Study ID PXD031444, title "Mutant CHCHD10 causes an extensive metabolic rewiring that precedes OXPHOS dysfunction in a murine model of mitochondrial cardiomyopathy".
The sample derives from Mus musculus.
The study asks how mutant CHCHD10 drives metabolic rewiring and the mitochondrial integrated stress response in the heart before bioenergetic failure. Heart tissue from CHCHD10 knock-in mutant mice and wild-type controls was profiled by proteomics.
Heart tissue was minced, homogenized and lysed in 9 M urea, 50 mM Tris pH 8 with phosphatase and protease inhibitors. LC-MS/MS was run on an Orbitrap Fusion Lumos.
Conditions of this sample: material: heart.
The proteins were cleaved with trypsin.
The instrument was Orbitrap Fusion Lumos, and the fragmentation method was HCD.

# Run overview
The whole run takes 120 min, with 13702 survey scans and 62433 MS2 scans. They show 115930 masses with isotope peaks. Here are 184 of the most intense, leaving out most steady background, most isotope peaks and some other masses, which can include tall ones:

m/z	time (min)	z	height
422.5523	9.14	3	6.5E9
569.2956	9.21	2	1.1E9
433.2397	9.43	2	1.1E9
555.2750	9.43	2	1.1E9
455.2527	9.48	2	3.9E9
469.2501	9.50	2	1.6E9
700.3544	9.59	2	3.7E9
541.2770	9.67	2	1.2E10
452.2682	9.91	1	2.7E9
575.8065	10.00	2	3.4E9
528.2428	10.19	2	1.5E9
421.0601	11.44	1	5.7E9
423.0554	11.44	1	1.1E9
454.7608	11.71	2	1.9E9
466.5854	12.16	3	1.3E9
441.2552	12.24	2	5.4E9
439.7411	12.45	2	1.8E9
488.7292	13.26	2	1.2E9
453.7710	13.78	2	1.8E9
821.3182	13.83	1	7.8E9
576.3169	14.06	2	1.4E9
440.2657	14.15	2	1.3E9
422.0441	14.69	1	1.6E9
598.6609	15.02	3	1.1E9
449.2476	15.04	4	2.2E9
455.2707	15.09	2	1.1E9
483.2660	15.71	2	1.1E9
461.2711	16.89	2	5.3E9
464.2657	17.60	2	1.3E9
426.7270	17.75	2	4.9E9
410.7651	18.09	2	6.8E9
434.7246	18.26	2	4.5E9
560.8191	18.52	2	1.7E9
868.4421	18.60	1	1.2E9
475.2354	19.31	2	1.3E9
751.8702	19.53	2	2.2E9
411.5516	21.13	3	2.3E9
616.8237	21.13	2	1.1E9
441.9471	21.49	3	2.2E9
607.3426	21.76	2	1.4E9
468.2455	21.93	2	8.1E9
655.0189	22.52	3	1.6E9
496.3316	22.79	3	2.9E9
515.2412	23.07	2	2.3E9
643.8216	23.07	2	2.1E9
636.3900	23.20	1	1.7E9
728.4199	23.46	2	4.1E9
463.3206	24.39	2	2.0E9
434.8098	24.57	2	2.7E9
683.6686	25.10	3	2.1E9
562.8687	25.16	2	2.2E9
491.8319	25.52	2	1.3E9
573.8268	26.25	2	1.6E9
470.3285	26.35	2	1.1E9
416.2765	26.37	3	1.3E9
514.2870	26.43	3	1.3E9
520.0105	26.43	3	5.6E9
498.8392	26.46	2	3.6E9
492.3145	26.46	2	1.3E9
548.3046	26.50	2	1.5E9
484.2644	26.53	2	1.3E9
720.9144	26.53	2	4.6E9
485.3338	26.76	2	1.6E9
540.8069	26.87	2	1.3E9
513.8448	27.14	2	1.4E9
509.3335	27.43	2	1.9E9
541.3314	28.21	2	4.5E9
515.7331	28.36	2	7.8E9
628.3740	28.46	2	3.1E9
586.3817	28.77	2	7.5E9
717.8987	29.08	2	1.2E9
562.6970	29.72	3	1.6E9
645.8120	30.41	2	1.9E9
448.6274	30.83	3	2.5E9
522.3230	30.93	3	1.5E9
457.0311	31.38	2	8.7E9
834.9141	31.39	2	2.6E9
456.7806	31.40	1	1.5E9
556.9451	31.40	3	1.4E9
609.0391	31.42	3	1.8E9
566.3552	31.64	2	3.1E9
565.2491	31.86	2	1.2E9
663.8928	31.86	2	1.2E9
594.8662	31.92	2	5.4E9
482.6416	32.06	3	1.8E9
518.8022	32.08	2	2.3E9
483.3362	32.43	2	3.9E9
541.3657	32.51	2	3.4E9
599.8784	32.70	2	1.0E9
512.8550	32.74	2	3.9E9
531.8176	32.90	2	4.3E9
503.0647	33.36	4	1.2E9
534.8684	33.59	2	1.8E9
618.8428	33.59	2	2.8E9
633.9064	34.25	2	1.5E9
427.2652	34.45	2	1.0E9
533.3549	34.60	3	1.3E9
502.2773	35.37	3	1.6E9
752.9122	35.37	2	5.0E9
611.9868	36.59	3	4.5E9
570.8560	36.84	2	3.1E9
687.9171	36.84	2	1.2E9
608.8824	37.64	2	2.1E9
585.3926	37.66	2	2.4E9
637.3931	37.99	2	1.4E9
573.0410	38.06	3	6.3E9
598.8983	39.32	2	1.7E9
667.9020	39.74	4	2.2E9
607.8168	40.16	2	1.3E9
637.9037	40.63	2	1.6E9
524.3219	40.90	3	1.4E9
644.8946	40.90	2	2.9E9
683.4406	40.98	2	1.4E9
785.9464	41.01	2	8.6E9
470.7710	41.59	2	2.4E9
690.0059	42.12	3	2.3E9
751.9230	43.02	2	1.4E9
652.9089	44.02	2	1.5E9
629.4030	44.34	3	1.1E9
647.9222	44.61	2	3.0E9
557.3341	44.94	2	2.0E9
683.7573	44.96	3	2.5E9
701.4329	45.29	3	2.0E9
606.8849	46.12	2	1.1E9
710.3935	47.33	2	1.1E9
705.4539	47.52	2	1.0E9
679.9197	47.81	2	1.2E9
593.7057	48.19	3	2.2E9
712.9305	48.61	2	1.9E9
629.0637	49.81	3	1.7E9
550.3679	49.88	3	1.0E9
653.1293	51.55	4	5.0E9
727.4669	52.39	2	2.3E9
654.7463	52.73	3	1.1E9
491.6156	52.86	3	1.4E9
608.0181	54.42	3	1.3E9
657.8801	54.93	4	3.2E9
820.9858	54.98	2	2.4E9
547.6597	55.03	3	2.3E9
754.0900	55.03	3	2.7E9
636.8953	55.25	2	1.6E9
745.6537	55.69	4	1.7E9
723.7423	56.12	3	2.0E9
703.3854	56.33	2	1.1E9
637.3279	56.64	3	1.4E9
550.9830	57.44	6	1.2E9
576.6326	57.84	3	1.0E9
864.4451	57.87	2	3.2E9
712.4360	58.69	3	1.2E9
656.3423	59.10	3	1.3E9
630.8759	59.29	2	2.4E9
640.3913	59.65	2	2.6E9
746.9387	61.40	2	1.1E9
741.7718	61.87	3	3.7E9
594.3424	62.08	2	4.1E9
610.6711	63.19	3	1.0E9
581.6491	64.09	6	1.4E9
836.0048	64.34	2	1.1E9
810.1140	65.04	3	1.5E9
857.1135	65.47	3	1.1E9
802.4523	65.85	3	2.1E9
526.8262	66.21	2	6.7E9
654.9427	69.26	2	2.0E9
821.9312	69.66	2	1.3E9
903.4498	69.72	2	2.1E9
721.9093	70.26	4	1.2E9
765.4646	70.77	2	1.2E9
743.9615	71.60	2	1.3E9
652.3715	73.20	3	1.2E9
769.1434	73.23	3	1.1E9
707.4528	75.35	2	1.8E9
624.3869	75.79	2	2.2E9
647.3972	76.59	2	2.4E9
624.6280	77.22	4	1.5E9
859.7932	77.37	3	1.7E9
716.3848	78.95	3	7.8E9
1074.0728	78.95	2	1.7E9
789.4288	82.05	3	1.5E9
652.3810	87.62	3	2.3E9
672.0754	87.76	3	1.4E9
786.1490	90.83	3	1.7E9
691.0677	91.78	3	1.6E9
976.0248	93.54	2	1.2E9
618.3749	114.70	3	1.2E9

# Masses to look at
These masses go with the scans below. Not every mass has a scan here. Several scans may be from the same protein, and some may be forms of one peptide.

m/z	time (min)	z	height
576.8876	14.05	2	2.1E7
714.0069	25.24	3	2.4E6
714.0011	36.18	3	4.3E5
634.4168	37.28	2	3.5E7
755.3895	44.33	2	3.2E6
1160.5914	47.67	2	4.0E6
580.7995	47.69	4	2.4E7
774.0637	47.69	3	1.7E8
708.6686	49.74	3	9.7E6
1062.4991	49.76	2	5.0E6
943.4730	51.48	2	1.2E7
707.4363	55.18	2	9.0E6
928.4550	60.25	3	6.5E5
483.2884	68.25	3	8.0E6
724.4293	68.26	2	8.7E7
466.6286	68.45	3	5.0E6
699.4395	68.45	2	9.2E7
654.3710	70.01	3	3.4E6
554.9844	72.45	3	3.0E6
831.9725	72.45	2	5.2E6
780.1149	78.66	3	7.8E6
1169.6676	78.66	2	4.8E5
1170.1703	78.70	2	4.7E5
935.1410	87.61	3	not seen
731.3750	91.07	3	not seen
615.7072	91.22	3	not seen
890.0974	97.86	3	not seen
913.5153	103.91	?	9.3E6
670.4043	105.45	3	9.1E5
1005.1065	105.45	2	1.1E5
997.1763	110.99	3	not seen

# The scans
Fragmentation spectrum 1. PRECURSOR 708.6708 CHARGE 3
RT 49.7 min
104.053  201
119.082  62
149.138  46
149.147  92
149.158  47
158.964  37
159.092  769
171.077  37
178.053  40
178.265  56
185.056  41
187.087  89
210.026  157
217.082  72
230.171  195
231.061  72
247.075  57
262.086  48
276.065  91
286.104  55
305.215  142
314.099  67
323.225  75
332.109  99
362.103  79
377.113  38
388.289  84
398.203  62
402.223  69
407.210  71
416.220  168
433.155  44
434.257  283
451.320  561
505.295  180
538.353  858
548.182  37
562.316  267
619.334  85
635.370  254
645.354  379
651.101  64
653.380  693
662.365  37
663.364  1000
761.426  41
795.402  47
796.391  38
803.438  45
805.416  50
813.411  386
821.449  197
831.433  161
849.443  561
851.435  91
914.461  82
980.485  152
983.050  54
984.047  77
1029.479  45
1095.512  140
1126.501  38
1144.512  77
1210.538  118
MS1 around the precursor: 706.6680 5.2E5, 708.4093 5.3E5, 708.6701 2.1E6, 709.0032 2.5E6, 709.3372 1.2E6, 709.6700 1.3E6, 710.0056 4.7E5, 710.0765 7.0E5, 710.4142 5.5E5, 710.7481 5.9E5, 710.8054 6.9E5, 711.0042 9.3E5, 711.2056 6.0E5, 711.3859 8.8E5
Interpretation: (+304.21)-EAGTWMDDTC(+57.02)DSK(+304.21)
Reliability: 99%
Lower-ranked matches: none in contention
Assignments: 104.053 (immonium M); 159.092 (immonium W); 217.082 (internal DT); 231.061 (internal DD); 247.075 (internal MD); 262.086 (internal TC(+57.02)); 276.065 (internal C(+57.02)D); 305.215 (cleaved tag); 314.099 (internal DDT-18); 332.109 (internal DDT); 362.103 (internal MDD); 377.113 (internal DTC(+57.02)); 398.203 (y_4-18^2+); 407.210 (y_4^2+); 433.155 (internal WMD); 434.257 (b_1); 451.320 (y_1); 505.295 (b_2); 538.353 (y_2); 548.182 (internal WMDD); 562.316 (b_3); 635.370 (y_3-18); 645.354 (b_4-18); 653.380 (y_3); 663.364 (b_4); 795.402 (y_4-18); 796.391 (y_4-17); 813.411 (y_4); 821.449 (a_5); 831.433 (b_5-18); 849.443 (b_5); 914.461 (y_5); 980.485 (b_6); 1029.479 (y_6); 1095.512 (b_7); 1126.501 (y_7-18); 1144.512 (y_7); 1210.538 (b_8)

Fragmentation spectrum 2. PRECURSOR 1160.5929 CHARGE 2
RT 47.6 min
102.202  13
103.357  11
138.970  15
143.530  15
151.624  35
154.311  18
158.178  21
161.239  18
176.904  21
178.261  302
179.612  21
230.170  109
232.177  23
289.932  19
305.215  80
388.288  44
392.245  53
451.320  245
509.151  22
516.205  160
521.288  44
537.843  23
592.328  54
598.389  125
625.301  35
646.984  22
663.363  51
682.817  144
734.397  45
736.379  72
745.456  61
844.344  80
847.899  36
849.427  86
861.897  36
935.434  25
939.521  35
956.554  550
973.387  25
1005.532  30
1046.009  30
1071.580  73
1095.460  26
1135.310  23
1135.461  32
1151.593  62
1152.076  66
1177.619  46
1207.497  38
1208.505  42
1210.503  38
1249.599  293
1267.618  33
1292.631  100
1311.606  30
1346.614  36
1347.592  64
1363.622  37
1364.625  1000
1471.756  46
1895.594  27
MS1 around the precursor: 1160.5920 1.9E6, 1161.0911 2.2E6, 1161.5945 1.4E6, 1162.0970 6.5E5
Interpretation: (+304.21)-SEAAADREDDPNFFK(+304.21)
Reliability: 99%
Lower-ranked matches: none in contention
Assignments: 305.215 (cleaved tag); 392.245 (b_1); 451.320 (y_1); 516.205 (internal DRED); 521.288 (b_2); 592.328 (b_3); 598.389 (y_2); 625.301 (b_9^2+); 663.363 (b_4); 682.817 (b_10^2+); 734.397 (b_5); 736.379 (y_9^2+); 745.456 (y_3); 849.427 (b_6); 861.897 (b_13^2+); 935.434 (b_14^2+); 939.521 (y_5-17); 956.554 (y_5); 1005.532 (b_7); 1071.580 (y_6); 1151.593 (p-18^2+); 1152.076 (p-17^2+); 1249.599 (b_9); 1346.614 (b_10-18); 1347.592 (b_10-17); 1364.625 (b_10); 1471.756 (y_9)

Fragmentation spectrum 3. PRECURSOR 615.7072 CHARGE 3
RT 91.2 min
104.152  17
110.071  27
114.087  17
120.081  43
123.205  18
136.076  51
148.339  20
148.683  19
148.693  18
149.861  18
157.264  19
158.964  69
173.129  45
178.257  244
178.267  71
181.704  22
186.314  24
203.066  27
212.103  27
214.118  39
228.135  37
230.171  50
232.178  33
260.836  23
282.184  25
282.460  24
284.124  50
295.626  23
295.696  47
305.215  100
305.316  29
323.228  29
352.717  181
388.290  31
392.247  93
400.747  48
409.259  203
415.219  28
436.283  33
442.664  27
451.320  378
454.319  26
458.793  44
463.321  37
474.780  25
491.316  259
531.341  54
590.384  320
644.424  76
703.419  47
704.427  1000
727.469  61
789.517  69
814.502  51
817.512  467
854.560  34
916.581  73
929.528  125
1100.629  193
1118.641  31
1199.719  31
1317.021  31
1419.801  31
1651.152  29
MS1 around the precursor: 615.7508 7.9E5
Interpretation: (+304.21)-SVVNLVDSIYK(+304.21)
Reliability: 99%
Lower-ranked matches: none in contention
Assignments: 136.076 (immonium Y); 203.066 (internal DS); 214.118 (internal VN); 228.135 (internal NL); 305.215 (cleaved tag); 392.247 (b_1); 415.219 (internal LVDS); 451.320 (y_1); 463.321 (a_2); 491.316 (b_2); 590.384 (b_3); 704.427 (b_4); 727.469 (y_3); 789.517 (a_5); 814.502 (y_4); 817.512 (b_5); 916.581 (b_6); 929.528 (y_5); 1100.629 (b_8-18); 1118.641 (b_8)

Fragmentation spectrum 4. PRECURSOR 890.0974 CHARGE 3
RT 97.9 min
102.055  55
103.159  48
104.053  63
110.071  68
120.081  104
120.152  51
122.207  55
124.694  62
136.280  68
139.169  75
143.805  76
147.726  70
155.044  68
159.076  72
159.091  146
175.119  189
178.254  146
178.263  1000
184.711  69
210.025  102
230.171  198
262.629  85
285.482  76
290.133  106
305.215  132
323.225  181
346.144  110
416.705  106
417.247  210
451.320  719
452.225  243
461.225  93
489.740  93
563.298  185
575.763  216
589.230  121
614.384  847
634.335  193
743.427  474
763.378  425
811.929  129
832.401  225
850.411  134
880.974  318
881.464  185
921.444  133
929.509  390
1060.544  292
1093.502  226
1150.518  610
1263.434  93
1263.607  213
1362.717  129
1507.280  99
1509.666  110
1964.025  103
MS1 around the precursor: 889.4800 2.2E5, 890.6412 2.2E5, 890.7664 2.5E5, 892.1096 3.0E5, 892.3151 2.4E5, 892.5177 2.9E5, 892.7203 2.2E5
Interpretation: (+304.21)-EEAESAGDGLMDVMWEYK(+304.21)
Reliability: 99%
Lower-ranked matches: none in contention
Assignments: 102.055 (immonium E); 104.053 (immonium M); 159.076 (internal SA); 159.091 (immonium W); 305.215 (cleaved tag); 346.144 (internal MDV); 451.320 (y_1); 563.298 (b_2); 614.384 (y_2); 634.335 (b_3); 743.427 (y_3); 763.378 (b_4); 832.401 (b_5-18); 850.411 (b_5); 921.444 (b_6); 929.509 (y_4); 1060.544 (y_5); 1093.502 (b_8); 1150.518 (b_9); 1263.607 (b_10); 1509.666 (b_12)

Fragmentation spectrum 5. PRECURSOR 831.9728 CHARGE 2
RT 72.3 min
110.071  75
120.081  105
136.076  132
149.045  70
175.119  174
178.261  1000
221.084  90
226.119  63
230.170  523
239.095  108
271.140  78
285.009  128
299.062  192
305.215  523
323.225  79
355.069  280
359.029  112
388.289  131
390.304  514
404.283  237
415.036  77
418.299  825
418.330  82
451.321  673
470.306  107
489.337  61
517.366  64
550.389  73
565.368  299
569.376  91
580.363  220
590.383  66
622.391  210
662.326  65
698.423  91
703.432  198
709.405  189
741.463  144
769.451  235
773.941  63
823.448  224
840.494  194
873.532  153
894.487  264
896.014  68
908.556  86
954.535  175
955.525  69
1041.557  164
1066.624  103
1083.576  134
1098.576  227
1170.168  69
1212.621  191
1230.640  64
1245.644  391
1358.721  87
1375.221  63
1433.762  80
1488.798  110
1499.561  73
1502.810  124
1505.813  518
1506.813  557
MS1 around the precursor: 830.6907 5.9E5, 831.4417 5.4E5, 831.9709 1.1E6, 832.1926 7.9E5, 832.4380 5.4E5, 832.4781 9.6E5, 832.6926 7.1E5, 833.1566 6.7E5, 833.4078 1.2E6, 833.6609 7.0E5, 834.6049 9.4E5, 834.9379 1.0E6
Interpretation: (+304.21)-IFGFANEEK(+304.21)
Reliability: 99%
Lower-ranked matches: none in contention
Assignments: 120.081 (immonium F); 305.215 (cleaved tag); 390.304 (a_1); 418.299 (b_1); 451.321 (y_1); 565.368 (b_2); 580.363 (y_2); 622.391 (b_3); 709.405 (y_3); 741.463 (a_4); 769.451 (b_4); 823.448 (y_4); 840.494 (b_5); 894.487 (y_5); 954.535 (b_6); 1041.557 (y_6); 1083.576 (b_7); 1098.576 (y_7); 1212.621 (b_8); 1245.644 (y_8)

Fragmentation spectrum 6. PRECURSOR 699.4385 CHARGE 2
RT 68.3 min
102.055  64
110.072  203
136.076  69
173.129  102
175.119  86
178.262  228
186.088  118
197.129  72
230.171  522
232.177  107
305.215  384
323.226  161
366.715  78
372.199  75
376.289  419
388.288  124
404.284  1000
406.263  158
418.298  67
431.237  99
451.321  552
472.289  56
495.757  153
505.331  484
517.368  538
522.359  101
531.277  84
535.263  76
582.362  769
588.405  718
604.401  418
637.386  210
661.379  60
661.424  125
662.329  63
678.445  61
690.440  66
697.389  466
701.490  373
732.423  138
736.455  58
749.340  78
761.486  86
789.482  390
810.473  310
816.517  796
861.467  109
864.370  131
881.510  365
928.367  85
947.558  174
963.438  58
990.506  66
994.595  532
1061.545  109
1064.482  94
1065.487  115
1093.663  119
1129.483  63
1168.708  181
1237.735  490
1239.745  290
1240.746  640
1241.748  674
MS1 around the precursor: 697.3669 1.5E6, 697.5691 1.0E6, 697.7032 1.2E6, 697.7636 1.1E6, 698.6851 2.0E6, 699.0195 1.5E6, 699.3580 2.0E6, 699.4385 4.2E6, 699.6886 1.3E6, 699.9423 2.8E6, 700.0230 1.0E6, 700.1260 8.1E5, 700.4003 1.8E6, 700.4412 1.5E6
Interpretation: (+304.21)-VLAIDMK(+304.21)
Reliability: 99%
Lower-ranked matches: none in contention
Assignments: 305.215 (cleaved tag); 376.289 (a_1); 404.284 (b_1); 451.321 (y_1); 517.368 (b_2); 582.362 (y_2); 588.405 (b_3); 690.440 (p-18^2+); 697.389 (y_3); 701.490 (b_4); 810.473 (y_4); 816.517 (b_5); 881.510 (y_5); 947.558 (b_6); 994.595 (y_6)

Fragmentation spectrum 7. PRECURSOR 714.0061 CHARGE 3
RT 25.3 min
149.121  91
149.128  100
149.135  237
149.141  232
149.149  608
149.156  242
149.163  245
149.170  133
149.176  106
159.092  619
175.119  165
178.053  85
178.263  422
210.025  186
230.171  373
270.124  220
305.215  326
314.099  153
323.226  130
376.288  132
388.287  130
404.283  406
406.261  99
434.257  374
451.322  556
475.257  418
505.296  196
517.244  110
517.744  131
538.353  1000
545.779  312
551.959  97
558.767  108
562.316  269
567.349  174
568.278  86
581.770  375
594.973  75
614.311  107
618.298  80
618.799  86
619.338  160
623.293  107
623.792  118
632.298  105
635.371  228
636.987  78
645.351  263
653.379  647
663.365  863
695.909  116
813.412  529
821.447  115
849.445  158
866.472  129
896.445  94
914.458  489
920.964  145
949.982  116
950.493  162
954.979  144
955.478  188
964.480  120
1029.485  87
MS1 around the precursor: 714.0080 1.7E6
Relative to scan 1, this peptide measures about 16.01 Da heavier. The peaks in common include that scan's b_4, b_5, y_1, y_2, y_3, y_4, y_5 and y_6.
Interpretation: (+304.21)-EAGTWM(+15.99)DDTC(+57.02)DSK(+304.21)
Reliability: 90%
Lower-ranked matches: none in contention
Assignments: 159.092 (immonium W); 305.215 (cleaved tag); 406.261 (a_1); 434.257 (b_1); 451.322 (y_1); 505.296 (b_2); 538.353 (y_2); 562.316 (b_3); 635.371 (y_3-18); 645.351 (b_4-18); 653.379 (y_3); 663.365 (b_4); 813.412 (y_4); 821.447 (a_5); 849.445 (b_5); 896.445 (y_5-18); 914.458 (y_5); 1029.485 (y_6)

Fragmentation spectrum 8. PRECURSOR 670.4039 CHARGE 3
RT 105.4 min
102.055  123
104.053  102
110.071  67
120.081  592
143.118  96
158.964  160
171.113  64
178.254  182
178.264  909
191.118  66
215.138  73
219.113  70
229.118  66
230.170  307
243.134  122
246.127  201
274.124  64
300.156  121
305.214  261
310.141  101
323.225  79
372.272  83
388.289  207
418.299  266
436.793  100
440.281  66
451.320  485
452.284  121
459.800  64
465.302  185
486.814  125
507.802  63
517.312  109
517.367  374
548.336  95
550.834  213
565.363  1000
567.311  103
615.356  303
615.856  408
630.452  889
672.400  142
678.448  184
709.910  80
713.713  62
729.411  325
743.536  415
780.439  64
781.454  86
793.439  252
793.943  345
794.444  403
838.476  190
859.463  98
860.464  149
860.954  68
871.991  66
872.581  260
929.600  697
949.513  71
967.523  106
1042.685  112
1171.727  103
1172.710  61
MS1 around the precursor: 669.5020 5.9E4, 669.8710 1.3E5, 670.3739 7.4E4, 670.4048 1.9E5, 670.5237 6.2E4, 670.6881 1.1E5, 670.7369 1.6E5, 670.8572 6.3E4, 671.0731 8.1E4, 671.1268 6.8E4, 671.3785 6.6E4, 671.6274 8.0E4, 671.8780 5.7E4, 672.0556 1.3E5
Interpretation: (+304.21)-LVLLEGLEC(+57.02)INK(+304.21)
Reliability: 99%
Lower-ranked matches: none in contention
Assignments: 102.055 (immonium E); 300.156 (internal LEG); 305.214 (cleaved tag); 418.299 (b_1); 451.320 (y_1); 517.367 (b_2); 548.336 (y_2-17); 565.363 (y_2); 630.452 (b_3); 678.448 (y_3); 743.536 (b_4); 838.476 (y_4); 872.581 (b_5); 929.600 (b_6); 949.513 (y_5-18); 967.523 (y_5); 1042.685 (b_7); 1171.727 (b_8)

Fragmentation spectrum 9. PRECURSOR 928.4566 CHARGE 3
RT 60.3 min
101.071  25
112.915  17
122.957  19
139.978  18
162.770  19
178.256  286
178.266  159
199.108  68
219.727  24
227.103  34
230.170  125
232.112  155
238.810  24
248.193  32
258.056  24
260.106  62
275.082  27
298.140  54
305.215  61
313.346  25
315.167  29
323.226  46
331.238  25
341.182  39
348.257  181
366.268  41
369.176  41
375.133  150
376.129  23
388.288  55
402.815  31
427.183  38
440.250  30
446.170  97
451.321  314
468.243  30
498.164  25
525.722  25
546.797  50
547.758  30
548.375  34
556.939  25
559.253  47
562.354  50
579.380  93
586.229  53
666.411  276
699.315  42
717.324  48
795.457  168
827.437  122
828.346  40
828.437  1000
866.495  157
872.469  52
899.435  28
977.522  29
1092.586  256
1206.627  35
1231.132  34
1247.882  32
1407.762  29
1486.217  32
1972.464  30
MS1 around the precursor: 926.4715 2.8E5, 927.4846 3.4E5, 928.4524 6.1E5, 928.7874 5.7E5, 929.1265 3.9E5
Interpretation: C(+57.02)VDALSAISVQTATC(+57.02)NPEAESQK(+304.21)
Reliability: 99%
Lower-ranked matches: none in contention
Assignments: 101.071 (immonium Q); 232.112 (a_2); 260.106 (b_2); 298.140 (internal PEA); 305.215 (cleaved tag); 315.167 (internal SVQ); 375.133 (b_3); 376.129 (internal TC(+57.02)N); 427.183 (internal PEAE); 446.170 (b_4); 451.321 (y_1); 546.797 (y_7^2+); 559.253 (b_5); 562.354 (y_2-17); 579.380 (y_2); 666.411 (y_3); 699.315 (b_7-18); 717.324 (b_7); 795.457 (y_4); 866.495 (y_5); 899.435 (b_9-18); 977.522 (y_6-18); 1092.586 (y_7); 1206.627 (y_8)

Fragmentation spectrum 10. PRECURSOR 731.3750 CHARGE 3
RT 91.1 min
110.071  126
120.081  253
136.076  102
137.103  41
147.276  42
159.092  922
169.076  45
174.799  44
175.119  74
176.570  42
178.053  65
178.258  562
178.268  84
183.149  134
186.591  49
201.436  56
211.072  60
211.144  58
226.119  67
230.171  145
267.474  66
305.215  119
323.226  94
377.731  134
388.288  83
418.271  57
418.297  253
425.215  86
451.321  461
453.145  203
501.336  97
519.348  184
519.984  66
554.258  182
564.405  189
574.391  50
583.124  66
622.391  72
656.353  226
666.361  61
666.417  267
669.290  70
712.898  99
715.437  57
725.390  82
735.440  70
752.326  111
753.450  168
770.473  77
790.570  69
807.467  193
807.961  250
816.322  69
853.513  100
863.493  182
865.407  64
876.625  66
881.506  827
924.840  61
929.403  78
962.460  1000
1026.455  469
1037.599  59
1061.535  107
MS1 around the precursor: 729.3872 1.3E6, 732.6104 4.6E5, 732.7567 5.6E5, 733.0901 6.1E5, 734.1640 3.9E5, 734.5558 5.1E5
Interpretation: (+304.21)-ITFSQWVPLM(+15.99)DESYR
Reliability: 99%
Lower-ranked matches: none in contention
Assignments: 120.081 (immonium F); 136.076 (immonium Y); 159.092 (immonium W); 175.119 (y_1); 183.149 (internal PL-28); 211.144 (internal PL); 305.215 (cleaved tag); 418.297 (b_1); 425.215 (y_3); 501.336 (b_2-18); 519.348 (b_2); 554.258 (y_4); 666.417 (b_3); 669.290 (y_5); 735.440 (b_4-18); 752.326 (y_6-64); 753.450 (b_4); 816.322 (y_6); 853.513 (a_5); 863.493 (b_5-18); 865.407 (y_7-64); 881.506 (b_5); 929.403 (y_7); 962.460 (y_8-64); 1026.455 (y_8); 1061.535 (y_9-64)

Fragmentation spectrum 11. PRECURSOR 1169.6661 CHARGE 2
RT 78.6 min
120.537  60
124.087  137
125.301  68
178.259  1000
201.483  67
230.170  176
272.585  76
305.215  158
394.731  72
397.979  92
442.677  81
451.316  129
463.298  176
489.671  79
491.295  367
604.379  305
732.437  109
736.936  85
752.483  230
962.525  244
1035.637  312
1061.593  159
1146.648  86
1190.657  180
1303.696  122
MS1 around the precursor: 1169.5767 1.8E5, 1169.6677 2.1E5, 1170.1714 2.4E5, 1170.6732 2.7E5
Interpretation: (+304.21)-WLQTEVQNPSVTSK(+304.21)I
Reliability: 99%
Lower-ranked matches: none in contention
Assignments: 305.215 (cleaved tag); 463.298 (a_1); 491.295 (b_1); 604.379 (b_2); 732.437 (b_3); 752.483 (y_4); 962.525 (b_5); 1035.637 (y_7); 1061.593 (b_6); 1303.696 (b_8)

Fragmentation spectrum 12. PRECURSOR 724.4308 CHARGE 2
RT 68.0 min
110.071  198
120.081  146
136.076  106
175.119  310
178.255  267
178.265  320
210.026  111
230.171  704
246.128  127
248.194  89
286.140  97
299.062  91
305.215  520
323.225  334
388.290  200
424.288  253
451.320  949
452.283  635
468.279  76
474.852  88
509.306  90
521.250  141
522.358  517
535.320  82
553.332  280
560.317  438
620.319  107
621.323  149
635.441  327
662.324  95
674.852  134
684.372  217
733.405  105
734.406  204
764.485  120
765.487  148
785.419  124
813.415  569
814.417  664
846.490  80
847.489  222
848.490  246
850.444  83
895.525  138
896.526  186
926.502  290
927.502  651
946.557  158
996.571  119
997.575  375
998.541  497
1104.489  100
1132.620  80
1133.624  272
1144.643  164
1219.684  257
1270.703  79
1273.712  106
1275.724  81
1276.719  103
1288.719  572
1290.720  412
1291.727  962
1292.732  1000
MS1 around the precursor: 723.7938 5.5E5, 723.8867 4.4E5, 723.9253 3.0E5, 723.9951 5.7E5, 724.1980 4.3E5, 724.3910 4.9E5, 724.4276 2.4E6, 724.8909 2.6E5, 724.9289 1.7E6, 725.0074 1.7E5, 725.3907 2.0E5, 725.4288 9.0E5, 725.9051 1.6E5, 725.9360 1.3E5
Interpretation: (+304.21)-FTMELAK(+304.21)
Reliability: 99%
Lower-ranked matches: none in contention
Assignments: 120.081 (immonium F); 305.215 (cleaved tag); 424.288 (a_1); 451.320 (y_1); 452.283 (b_1); 522.358 (y_2); 535.320 (b_2-18); 553.332 (b_2); 635.441 (y_3); 684.372 (b_3); 764.485 (y_4); 785.419 (a_4); 813.415 (b_4); 895.525 (y_5); 926.502 (b_5); 996.571 (y_6)

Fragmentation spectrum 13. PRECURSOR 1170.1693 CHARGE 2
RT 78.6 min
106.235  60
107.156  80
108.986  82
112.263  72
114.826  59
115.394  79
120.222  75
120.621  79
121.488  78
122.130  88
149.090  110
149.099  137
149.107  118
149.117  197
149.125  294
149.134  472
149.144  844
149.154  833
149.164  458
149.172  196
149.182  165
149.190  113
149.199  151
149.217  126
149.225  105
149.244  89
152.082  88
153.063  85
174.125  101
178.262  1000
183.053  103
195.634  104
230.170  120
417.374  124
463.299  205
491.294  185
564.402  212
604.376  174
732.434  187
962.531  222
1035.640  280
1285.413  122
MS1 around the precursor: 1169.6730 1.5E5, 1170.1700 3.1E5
Interpretation: (+304.21)-WLQTEVQNPSVTSK(+304.21)I with an M+1 precursor
Reliability: 85%
Lower-ranked matches: something unlisted 15%
Assignments: 463.299 (a_1); 491.294 (b_1); 564.402 (y_2); 604.376 (b_2); 732.434 (b_3); 962.531 (b_5); 1035.640 (y_7)

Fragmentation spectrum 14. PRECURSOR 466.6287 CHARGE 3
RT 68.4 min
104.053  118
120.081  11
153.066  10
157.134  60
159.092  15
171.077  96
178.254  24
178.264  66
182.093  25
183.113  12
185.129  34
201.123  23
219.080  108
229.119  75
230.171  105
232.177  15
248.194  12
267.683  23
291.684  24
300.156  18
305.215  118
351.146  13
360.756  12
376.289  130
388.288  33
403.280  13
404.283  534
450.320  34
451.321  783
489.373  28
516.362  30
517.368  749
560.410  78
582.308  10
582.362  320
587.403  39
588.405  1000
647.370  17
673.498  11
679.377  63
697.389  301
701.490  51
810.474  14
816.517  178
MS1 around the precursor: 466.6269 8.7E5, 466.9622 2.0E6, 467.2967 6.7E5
Same neutral mass as scan 6, at another charge and at about the same time. Shared peaks include scan 6's b_2, b_3, b_4, b_5, y_1, y_2, y_3 and y_4.
Interpretation: (+304.21)-VLAIDMK(+304.21)
Reliability: 98%
Lower-ranked matches: none in contention
Assignments: 104.053 (immonium M); 157.134 (internal LA-28); 185.129 (internal LA); 201.123 (internal ID-28); 229.119 (internal ID); 291.684 (y_2^2+); 300.156 (internal AID); 305.215 (cleaved tag); 376.289 (a_1); 404.283 (b_1); 451.321 (y_1); 489.373 (a_2); 517.368 (b_2); 560.410 (a_3); 582.362 (y_2); 588.405 (b_3); 673.498 (a_4); 679.377 (y_3-18); 697.389 (y_3); 701.490 (b_4); 810.474 (y_4); 816.517 (b_5)

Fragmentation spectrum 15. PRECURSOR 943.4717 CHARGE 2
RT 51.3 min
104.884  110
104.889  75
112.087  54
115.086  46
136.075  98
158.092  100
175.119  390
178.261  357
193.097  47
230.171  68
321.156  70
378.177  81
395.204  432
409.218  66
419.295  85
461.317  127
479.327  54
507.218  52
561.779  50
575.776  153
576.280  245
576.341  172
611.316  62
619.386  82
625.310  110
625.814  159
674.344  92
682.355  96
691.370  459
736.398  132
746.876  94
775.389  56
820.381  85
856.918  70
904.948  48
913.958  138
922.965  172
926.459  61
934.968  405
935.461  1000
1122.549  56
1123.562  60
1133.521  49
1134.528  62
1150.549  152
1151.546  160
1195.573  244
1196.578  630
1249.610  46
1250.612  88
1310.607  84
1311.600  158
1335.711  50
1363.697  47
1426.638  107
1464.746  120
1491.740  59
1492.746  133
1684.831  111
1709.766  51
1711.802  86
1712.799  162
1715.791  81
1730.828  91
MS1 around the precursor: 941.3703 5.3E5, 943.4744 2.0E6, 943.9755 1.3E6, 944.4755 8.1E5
Interpretation: (+304.21)-RDDGSWEVIEGYR
Reliability: 99%
Lower-ranked matches: none in contention
Assignments: 112.087 (immonium R-17); 136.075 (immonium Y); 158.092 (y_1-17); 175.119 (y_1); 321.156 (y_2-17); 378.177 (y_3-17); 395.204 (y_3); 461.317 (b_1); 507.218 (y_4-17); 575.776 (b_7^2+); 576.341 (b_2); 625.310 (b_8^2+); 625.814 (b_8^2+ iso1); 674.344 (b_3-17); 691.370 (b_3); 736.398 (y_6); 1122.549 (a_7); 1123.562 (a_7 iso1); 1133.521 (b_7-17); 1134.528 (b_7-17 iso1); 1150.549 (b_7); 1151.546 (b_7 iso1); 1195.573 (y_10); 1249.610 (b_8); 1310.607 (y_11); 1491.740 (b_10)

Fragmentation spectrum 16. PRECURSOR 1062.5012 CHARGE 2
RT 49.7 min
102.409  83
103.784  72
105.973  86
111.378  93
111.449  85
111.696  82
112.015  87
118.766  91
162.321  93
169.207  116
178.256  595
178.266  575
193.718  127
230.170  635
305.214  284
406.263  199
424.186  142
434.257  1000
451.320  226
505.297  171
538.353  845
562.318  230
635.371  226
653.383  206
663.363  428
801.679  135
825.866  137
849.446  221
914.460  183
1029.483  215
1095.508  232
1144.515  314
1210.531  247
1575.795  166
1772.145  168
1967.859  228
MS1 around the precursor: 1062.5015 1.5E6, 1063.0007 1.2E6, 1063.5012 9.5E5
Same neutral mass as scan 1, in a different charge state and at about the same time. Recurring here: that scan's b_7, b_8, y_1, y_2, y_3, y_5, y_6 and y_7.
Interpretation: (+304.21)-EAGTWMDDTC(+57.02)DSK(+304.21)
Reliability: 99%
Lower-ranked matches: none in contention
Assignments: 305.214 (cleaved tag); 406.263 (a_1); 434.257 (b_1); 451.320 (y_1); 505.297 (b_2); 538.353 (y_2); 562.318 (b_3); 635.371 (y_3-18); 653.383 (y_3); 663.363 (b_4); 849.446 (b_5); 914.460 (y_5); 1029.483 (y_6); 1095.508 (b_7); 1144.515 (y_7); 1210.531 (b_8)

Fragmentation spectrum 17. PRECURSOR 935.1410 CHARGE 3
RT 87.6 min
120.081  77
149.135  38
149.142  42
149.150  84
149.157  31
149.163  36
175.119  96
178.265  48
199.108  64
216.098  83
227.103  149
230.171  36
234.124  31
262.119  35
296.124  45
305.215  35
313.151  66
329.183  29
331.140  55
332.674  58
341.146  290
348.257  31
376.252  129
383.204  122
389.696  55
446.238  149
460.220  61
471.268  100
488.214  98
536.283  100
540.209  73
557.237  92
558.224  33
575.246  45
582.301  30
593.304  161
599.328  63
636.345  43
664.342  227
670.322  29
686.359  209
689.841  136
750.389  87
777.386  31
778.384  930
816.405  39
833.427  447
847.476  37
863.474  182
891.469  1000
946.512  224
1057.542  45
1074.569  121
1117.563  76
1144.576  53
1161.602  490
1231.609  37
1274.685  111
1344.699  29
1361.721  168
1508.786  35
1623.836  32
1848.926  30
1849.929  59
Interpretation: (+304.21)-AC(+57.02)GANLPENFSISQIFSQAM(+15.99)AAR
Reliability: 90%
Lower-ranked matches: none in contention
Assignments: 120.081 (immonium F); 175.119 (y_1); 305.215 (cleaved tag); 329.183 (internal ISQ); 341.146 (internal PEN); 348.257 (a_1); 376.252 (b_1); 471.268 (y_5-64); 488.214 (internal PENF); 536.283 (b_2); 575.246 (internal PENFS); 593.304 (b_3); 599.328 (y_6-64); 636.345 (a_4); 664.342 (b_4); 686.359 (y_7-64); 750.389 (a_5); 778.384 (b_5); 833.427 (y_8-64); 863.474 (a_6); 891.469 (b_6); 946.512 (y_9-64); 1074.569 (y_10-64); 1117.563 (b_8); 1161.602 (y_11-64); 1231.609 (b_9); 1274.685 (y_12-64); 1361.721 (y_13-64); 1508.786 (y_14-64); 1848.926 (y_17-64); 1849.929 (y_17-64 iso1)

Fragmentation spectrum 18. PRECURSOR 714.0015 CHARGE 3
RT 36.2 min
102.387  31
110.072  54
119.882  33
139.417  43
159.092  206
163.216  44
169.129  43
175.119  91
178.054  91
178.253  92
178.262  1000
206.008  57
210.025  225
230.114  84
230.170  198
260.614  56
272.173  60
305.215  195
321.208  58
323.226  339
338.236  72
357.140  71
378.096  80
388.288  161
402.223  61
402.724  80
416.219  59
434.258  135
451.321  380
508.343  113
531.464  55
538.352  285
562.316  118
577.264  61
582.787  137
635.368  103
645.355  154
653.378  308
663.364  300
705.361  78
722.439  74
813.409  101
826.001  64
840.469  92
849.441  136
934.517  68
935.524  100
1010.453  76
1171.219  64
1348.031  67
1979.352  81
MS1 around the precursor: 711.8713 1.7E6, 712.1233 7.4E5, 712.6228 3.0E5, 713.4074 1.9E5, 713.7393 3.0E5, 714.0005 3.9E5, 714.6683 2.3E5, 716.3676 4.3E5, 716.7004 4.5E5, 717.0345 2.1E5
Same precursor as scan 7, but 11 min later. Shared peaks include that scan's b_1, b_3, b_4, b_5, y_1, y_2, y_3 and y_4.
Interpretation: (+304.21)-EAGTWM(+15.99)DDTC(+57.02)DSK(+304.21)
Reliability: 99%
Lower-ranked matches: none in contention
Assignments: 159.092 (immonium W); 230.114 (internal AGT); 305.215 (cleaved tag); 378.096 (internal M(+15.99)DD); 434.258 (b_1); 451.321 (y_1); 538.352 (y_2); 562.316 (b_3); 635.368 (y_3-18); 645.355 (b_4-18); 653.378 (y_3); 663.364 (b_4); 813.409 (y_4); 849.441 (b_5)

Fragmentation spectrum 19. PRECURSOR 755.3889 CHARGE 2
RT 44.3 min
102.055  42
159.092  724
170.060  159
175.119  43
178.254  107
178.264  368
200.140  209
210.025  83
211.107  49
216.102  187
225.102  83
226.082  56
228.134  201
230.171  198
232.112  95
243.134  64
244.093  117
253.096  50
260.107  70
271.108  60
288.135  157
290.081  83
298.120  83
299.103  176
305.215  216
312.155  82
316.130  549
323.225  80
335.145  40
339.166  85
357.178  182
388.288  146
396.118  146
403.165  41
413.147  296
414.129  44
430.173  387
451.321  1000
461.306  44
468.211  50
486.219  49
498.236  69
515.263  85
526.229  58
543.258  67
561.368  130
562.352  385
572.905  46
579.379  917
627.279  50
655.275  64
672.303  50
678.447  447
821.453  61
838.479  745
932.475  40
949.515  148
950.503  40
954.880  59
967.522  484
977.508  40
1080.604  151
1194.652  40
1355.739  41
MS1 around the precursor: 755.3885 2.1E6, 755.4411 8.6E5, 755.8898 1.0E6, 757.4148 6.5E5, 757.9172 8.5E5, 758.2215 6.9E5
Interpretation: WENLEC(+57.02)VQK(+304.21)
Reliability: 99%
Lower-ranked matches: none in contention
Assignments: 102.055 (immonium E); 159.092 (immonium W); 200.140 (internal NL-28); 226.082 (internal EN-18); 228.134 (internal NL); 232.112 (internal C(+57.02)V-28); 243.134 (internal LE); 244.093 (internal EN); 260.107 (internal C(+57.02)V); 288.135 (a_2); 290.081 (internal EC(+57.02)); 298.120 (b_2-18); 305.215 (cleaved tag); 316.130 (b_2); 339.166 (internal ENL-18); 357.178 (internal ENL); 403.165 (internal LEC(+57.02)); 413.147 (b_3-17); 430.173 (b_3); 451.321 (y_1); 486.219 (internal ENLE); 515.263 (a_4); 526.229 (b_4-17); 543.258 (b_4); 561.368 (y_2-18); 562.352 (y_2-17); 579.379 (y_2); 655.275 (b_5-17); 672.303 (b_5); 678.447 (y_3); 821.453 (y_4-17); 838.479 (y_4); 949.515 (y_5-18); 950.503 (y_5-17); 967.522 (y_5); 1080.604 (y_6); 1194.652 (y_7)

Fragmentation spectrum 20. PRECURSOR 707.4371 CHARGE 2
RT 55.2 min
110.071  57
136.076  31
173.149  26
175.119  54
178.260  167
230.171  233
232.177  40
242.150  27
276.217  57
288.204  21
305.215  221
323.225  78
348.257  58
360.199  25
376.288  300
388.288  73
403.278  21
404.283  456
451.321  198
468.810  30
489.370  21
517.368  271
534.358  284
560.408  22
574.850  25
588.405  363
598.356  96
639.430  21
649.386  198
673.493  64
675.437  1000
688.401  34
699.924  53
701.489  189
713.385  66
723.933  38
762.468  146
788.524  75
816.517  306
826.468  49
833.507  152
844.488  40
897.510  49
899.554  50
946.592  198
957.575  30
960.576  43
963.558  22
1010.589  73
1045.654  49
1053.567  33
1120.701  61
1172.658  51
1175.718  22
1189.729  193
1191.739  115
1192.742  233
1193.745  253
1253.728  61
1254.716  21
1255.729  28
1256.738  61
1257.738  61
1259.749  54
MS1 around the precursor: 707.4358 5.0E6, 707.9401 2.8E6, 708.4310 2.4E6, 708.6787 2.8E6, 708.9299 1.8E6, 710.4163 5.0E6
Against scan 14, the neutral mass is about 16.00 Da heavier. Shared peaks include that scan's b_1, b_2, b_3, b_4, b_5 and y_1. Moved by the same mass: that scan's y_2 to 598.356, y_3 to 713.385, y_4 to 826.468.
Interpretation: (+304.21)-VLAIDM(+15.99)K(+304.21)
Reliability: 99%
Lower-ranked matches: none in contention
Assignments: 305.215 (cleaved tag); 376.288 (a_1); 404.283 (b_1); 451.321 (y_1); 489.370 (a_2); 517.368 (b_2); 534.358 (y_2-64); 560.408 (a_3); 588.405 (b_3); 598.356 (y_2); 649.386 (y_3-64); 673.493 (a_4); 675.437 (p-64^2+); 701.489 (b_4); 713.385 (y_3); 762.468 (y_4-64); 788.524 (a_5); 816.517 (b_5); 826.468 (y_4); 833.507 (y_5-64); 897.510 (y_5); 899.554 (b_6-64); 946.592 (y_6-64); 963.558 (b_6); 1010.589 (y_6)

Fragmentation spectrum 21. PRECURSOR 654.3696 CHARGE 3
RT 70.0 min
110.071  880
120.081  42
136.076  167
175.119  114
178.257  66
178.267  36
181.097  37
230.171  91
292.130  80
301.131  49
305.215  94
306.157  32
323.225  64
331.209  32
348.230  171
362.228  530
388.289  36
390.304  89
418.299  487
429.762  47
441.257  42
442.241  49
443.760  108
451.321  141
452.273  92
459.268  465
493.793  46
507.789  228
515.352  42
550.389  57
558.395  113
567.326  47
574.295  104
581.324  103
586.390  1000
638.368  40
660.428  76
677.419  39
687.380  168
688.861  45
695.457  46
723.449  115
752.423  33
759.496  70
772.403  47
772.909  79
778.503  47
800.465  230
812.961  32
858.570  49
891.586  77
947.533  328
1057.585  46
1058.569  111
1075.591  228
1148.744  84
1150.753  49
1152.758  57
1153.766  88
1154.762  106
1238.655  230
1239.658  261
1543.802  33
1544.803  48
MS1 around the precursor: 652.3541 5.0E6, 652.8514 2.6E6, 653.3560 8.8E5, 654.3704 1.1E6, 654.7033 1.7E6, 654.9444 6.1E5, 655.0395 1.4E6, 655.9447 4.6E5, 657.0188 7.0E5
Interpretation: (+304.21)-LPAHYQFLLDQGVR
Reliability: 99%
Lower-ranked matches: none in contention
Assignments: 110.071 (immonium H); 120.081 (immonium F); 136.076 (immonium Y); 175.119 (y_1); 292.130 (internal YQ); 301.131 (internal HY); 305.215 (cleaved tag); 306.157 (internal PAH); 331.209 (y_3); 362.228 (b_4^2+); 390.304 (a_1); 418.299 (b_1); 441.257 (y_4-18); 442.241 (y_4-17); 443.760 (b_5^2+); 459.268 (y_4); 507.789 (b_6^2+); 515.352 (b_2); 558.395 (a_3); 574.295 (y_5); 581.324 (b_7^2+); 586.390 (b_3); 687.380 (y_6); 695.457 (a_4); 723.449 (b_4); 772.403 (y_13^2+); 772.909 (y_13^2+ iso1); 800.465 (y_7); 947.533 (y_8); 1057.585 (y_9-18); 1058.569 (y_9-17); 1075.591 (y_9); 1238.655 (y_10); 1239.658 (y_10 iso1); 1543.802 (y_13); 1544.803 (y_13 iso1)

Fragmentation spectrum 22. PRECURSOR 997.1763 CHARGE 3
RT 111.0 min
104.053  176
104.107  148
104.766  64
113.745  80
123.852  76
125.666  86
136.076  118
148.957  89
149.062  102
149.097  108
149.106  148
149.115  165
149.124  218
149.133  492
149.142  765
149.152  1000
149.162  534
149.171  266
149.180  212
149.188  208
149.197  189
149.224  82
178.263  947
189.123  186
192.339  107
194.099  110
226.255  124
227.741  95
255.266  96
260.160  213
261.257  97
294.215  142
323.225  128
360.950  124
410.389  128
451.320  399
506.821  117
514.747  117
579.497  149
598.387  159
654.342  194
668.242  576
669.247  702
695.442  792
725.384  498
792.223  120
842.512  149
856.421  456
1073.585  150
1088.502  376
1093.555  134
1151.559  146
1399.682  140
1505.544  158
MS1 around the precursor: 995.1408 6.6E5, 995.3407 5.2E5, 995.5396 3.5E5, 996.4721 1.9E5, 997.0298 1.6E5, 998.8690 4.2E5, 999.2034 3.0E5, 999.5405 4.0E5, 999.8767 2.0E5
Interpretation: (+304.21)-GYEAMYSLLGNAN(+0.98)GAVC(+57.02)AFPFK(+304.21)
Reliability: 75%
Lower-ranked matches: (+304.21)-GYEAMYSLLGN(+0.98)ANGAVC(+57.02)AFPFK(+304.21) 15%
Assignments under the best match: 104.053 (immonium M); 136.076 (immonium Y); 451.320 (y_1); 598.387 (y_2); 654.342 (b_3); 695.442 (y_3); 725.384 (b_4); 842.512 (y_4); 856.421 (b_5); 1073.585 (y_6); 1088.502 (b_7-18)

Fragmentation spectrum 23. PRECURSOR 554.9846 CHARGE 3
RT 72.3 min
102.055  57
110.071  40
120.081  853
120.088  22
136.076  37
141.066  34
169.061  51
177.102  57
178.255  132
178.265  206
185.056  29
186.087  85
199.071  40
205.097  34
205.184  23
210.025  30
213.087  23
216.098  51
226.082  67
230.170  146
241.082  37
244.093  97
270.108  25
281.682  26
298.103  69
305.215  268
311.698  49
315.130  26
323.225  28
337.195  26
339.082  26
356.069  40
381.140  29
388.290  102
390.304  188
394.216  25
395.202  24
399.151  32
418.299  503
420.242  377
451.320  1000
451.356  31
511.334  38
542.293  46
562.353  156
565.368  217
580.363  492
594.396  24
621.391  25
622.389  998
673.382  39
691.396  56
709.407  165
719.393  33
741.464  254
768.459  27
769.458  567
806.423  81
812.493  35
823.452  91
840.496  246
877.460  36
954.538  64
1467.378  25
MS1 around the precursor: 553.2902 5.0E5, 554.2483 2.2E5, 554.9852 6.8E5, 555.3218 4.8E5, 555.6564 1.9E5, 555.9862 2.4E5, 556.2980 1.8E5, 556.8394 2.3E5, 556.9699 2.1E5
The same neutral mass as scan 5, at another charge and at about the same time. The peaks in common include that scan's b_3, b_4, b_5, b_6, y_1, y_2, y_3 and y_4.
Interpretation: (+304.21)-IFGFANEEK(+304.21)
Reliability: 99%
Lower-ranked matches: none in contention
Assignments: 102.055 (immonium E); 120.081 (immonium F); 177.102 (internal FG-28); 186.087 (internal AN); 205.097 (internal FG); 216.098 (internal NE-28); 226.082 (internal NE-18); 244.093 (internal NE); 281.682 (y_2-18^2+); 305.215 (cleaved tag); 315.130 (internal ANE); 390.304 (a_1); 418.299 (b_1); 451.320 (y_1); 562.353 (y_2-18); 565.368 (b_2); 580.363 (y_2); 594.396 (a_3); 622.389 (b_3); 691.396 (y_3-18); 709.407 (y_3); 741.464 (a_4); 769.458 (b_4); 806.423 (y_4-17); 823.452 (y_4); 840.496 (b_5); 877.460 (y_5-17); 954.538 (b_6)

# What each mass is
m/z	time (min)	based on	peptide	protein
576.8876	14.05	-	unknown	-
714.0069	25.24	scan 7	(+304.21)-EAGTWM(+15.99)DDTC(+57.02)DSK(+304.21)	Mrc1
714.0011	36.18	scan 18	(+304.21)-EAGTWM(+15.99)DDTC(+57.02)DSK(+304.21)	Mrc1
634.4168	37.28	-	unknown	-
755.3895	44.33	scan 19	WENLEC(+57.02)VQK(+304.21)	Mrc1
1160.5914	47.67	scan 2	(+304.21)-SEAAADREDDPNFFK(+304.21)	Glud1
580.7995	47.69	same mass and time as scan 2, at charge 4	(+304.21)-SEAAADREDDPNFFK(+304.21)	Glud1
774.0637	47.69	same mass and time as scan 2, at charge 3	(+304.21)-SEAAADREDDPNFFK(+304.21)	Glud1
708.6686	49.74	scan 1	(+304.21)-EAGTWMDDTC(+57.02)DSK(+304.21)	Mrc1
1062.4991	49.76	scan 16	(+304.21)-EAGTWMDDTC(+57.02)DSK(+304.21)	Mrc1
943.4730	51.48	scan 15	(+304.21)-RDDGSWEVIEGYR	Glud1
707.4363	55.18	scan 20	(+304.21)-VLAIDM(+15.99)K(+304.21)	Ephx2
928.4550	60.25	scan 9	C(+57.02)VDALSAISVQTATC(+57.02)NPEAESQK(+304.21)	Mrc1
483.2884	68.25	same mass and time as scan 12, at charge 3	(+304.21)-FTMELAK(+304.21)	Glud1
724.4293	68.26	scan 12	(+304.21)-FTMELAK(+304.21)	Glud1
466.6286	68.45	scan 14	(+304.21)-VLAIDMK(+304.21)	Ephx2
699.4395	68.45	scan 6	(+304.21)-VLAIDMK(+304.21)	Ephx2
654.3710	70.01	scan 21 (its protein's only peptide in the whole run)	(+304.21)-LPAHYQFLLDQGVR	Dusp23 (rests on one peptide)
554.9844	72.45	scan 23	(+304.21)-IFGFANEEK(+304.21)	Mrc1
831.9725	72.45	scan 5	(+304.21)-IFGFANEEK(+304.21)	Mrc1
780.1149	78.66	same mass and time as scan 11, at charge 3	(+304.21)-WLQTEVQNPSVTSK(+304.21)I	Ephx2
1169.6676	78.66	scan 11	(+304.21)-WLQTEVQNPSVTSK(+304.21)I	Ephx2
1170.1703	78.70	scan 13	(+304.21)-WLQTEVQNPSVTSK(+304.21)I with an M+1 precursor	Ephx2
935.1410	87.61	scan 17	(+304.21)-AC(+57.02)GANLPENFSISQIFSQAM(+15.99)AAR	Ephx2
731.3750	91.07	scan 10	(+304.21)-ITFSQWVPLM(+15.99)DESYR	Ephx2
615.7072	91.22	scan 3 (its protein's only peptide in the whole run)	(+304.21)-SVVNLVDSIYK(+304.21)	Adam23 (rests on one peptide)
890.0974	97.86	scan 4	(+304.21)-EEAESAGDGLMDVMWEYK(+304.21)	Cd2bp2
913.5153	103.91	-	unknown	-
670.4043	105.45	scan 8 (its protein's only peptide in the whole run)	(+304.21)-LVLLEGLEC(+57.02)INK(+304.21)	Ifi205a (rests on one peptide)
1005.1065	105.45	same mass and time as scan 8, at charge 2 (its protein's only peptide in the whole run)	(+304.21)-LVLLEGLEC(+57.02)INK(+304.21)	Ifi205a (rests on one peptide)
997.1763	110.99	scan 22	(+304.21)-GYEAMYSLLGNAN(+0.98)GAVC(+57.02)AFPFK(+304.21) (uncertain)	Mrc1

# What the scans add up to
- Scans 1, 5, 7, 9, 16, 18, 19, 22 and 23: 5 peptides of Macrophage mannose receptor 1 (Mrc1, Q61830). These scans cover residues 35-57, 152-173, 327-335, 958-966 and 1061-1073 of its 1456 residues.
- Scans 2, 12 and 15: 3 peptides of Glutamate dehydrogenase 1, mitochondrial (Glud1, P26443). These scans cover residues 54-68, 124-136 and 205-211 of its 558 residues.
- Scans 6, 10, 11, 13, 14, 17 and 20: 4 peptides of Bifunctional epoxide hydrolase 2 (Ephx2, P34914). These scans cover residues 58-72, 77-99, 286-292 and 540-554 of its 554 residues.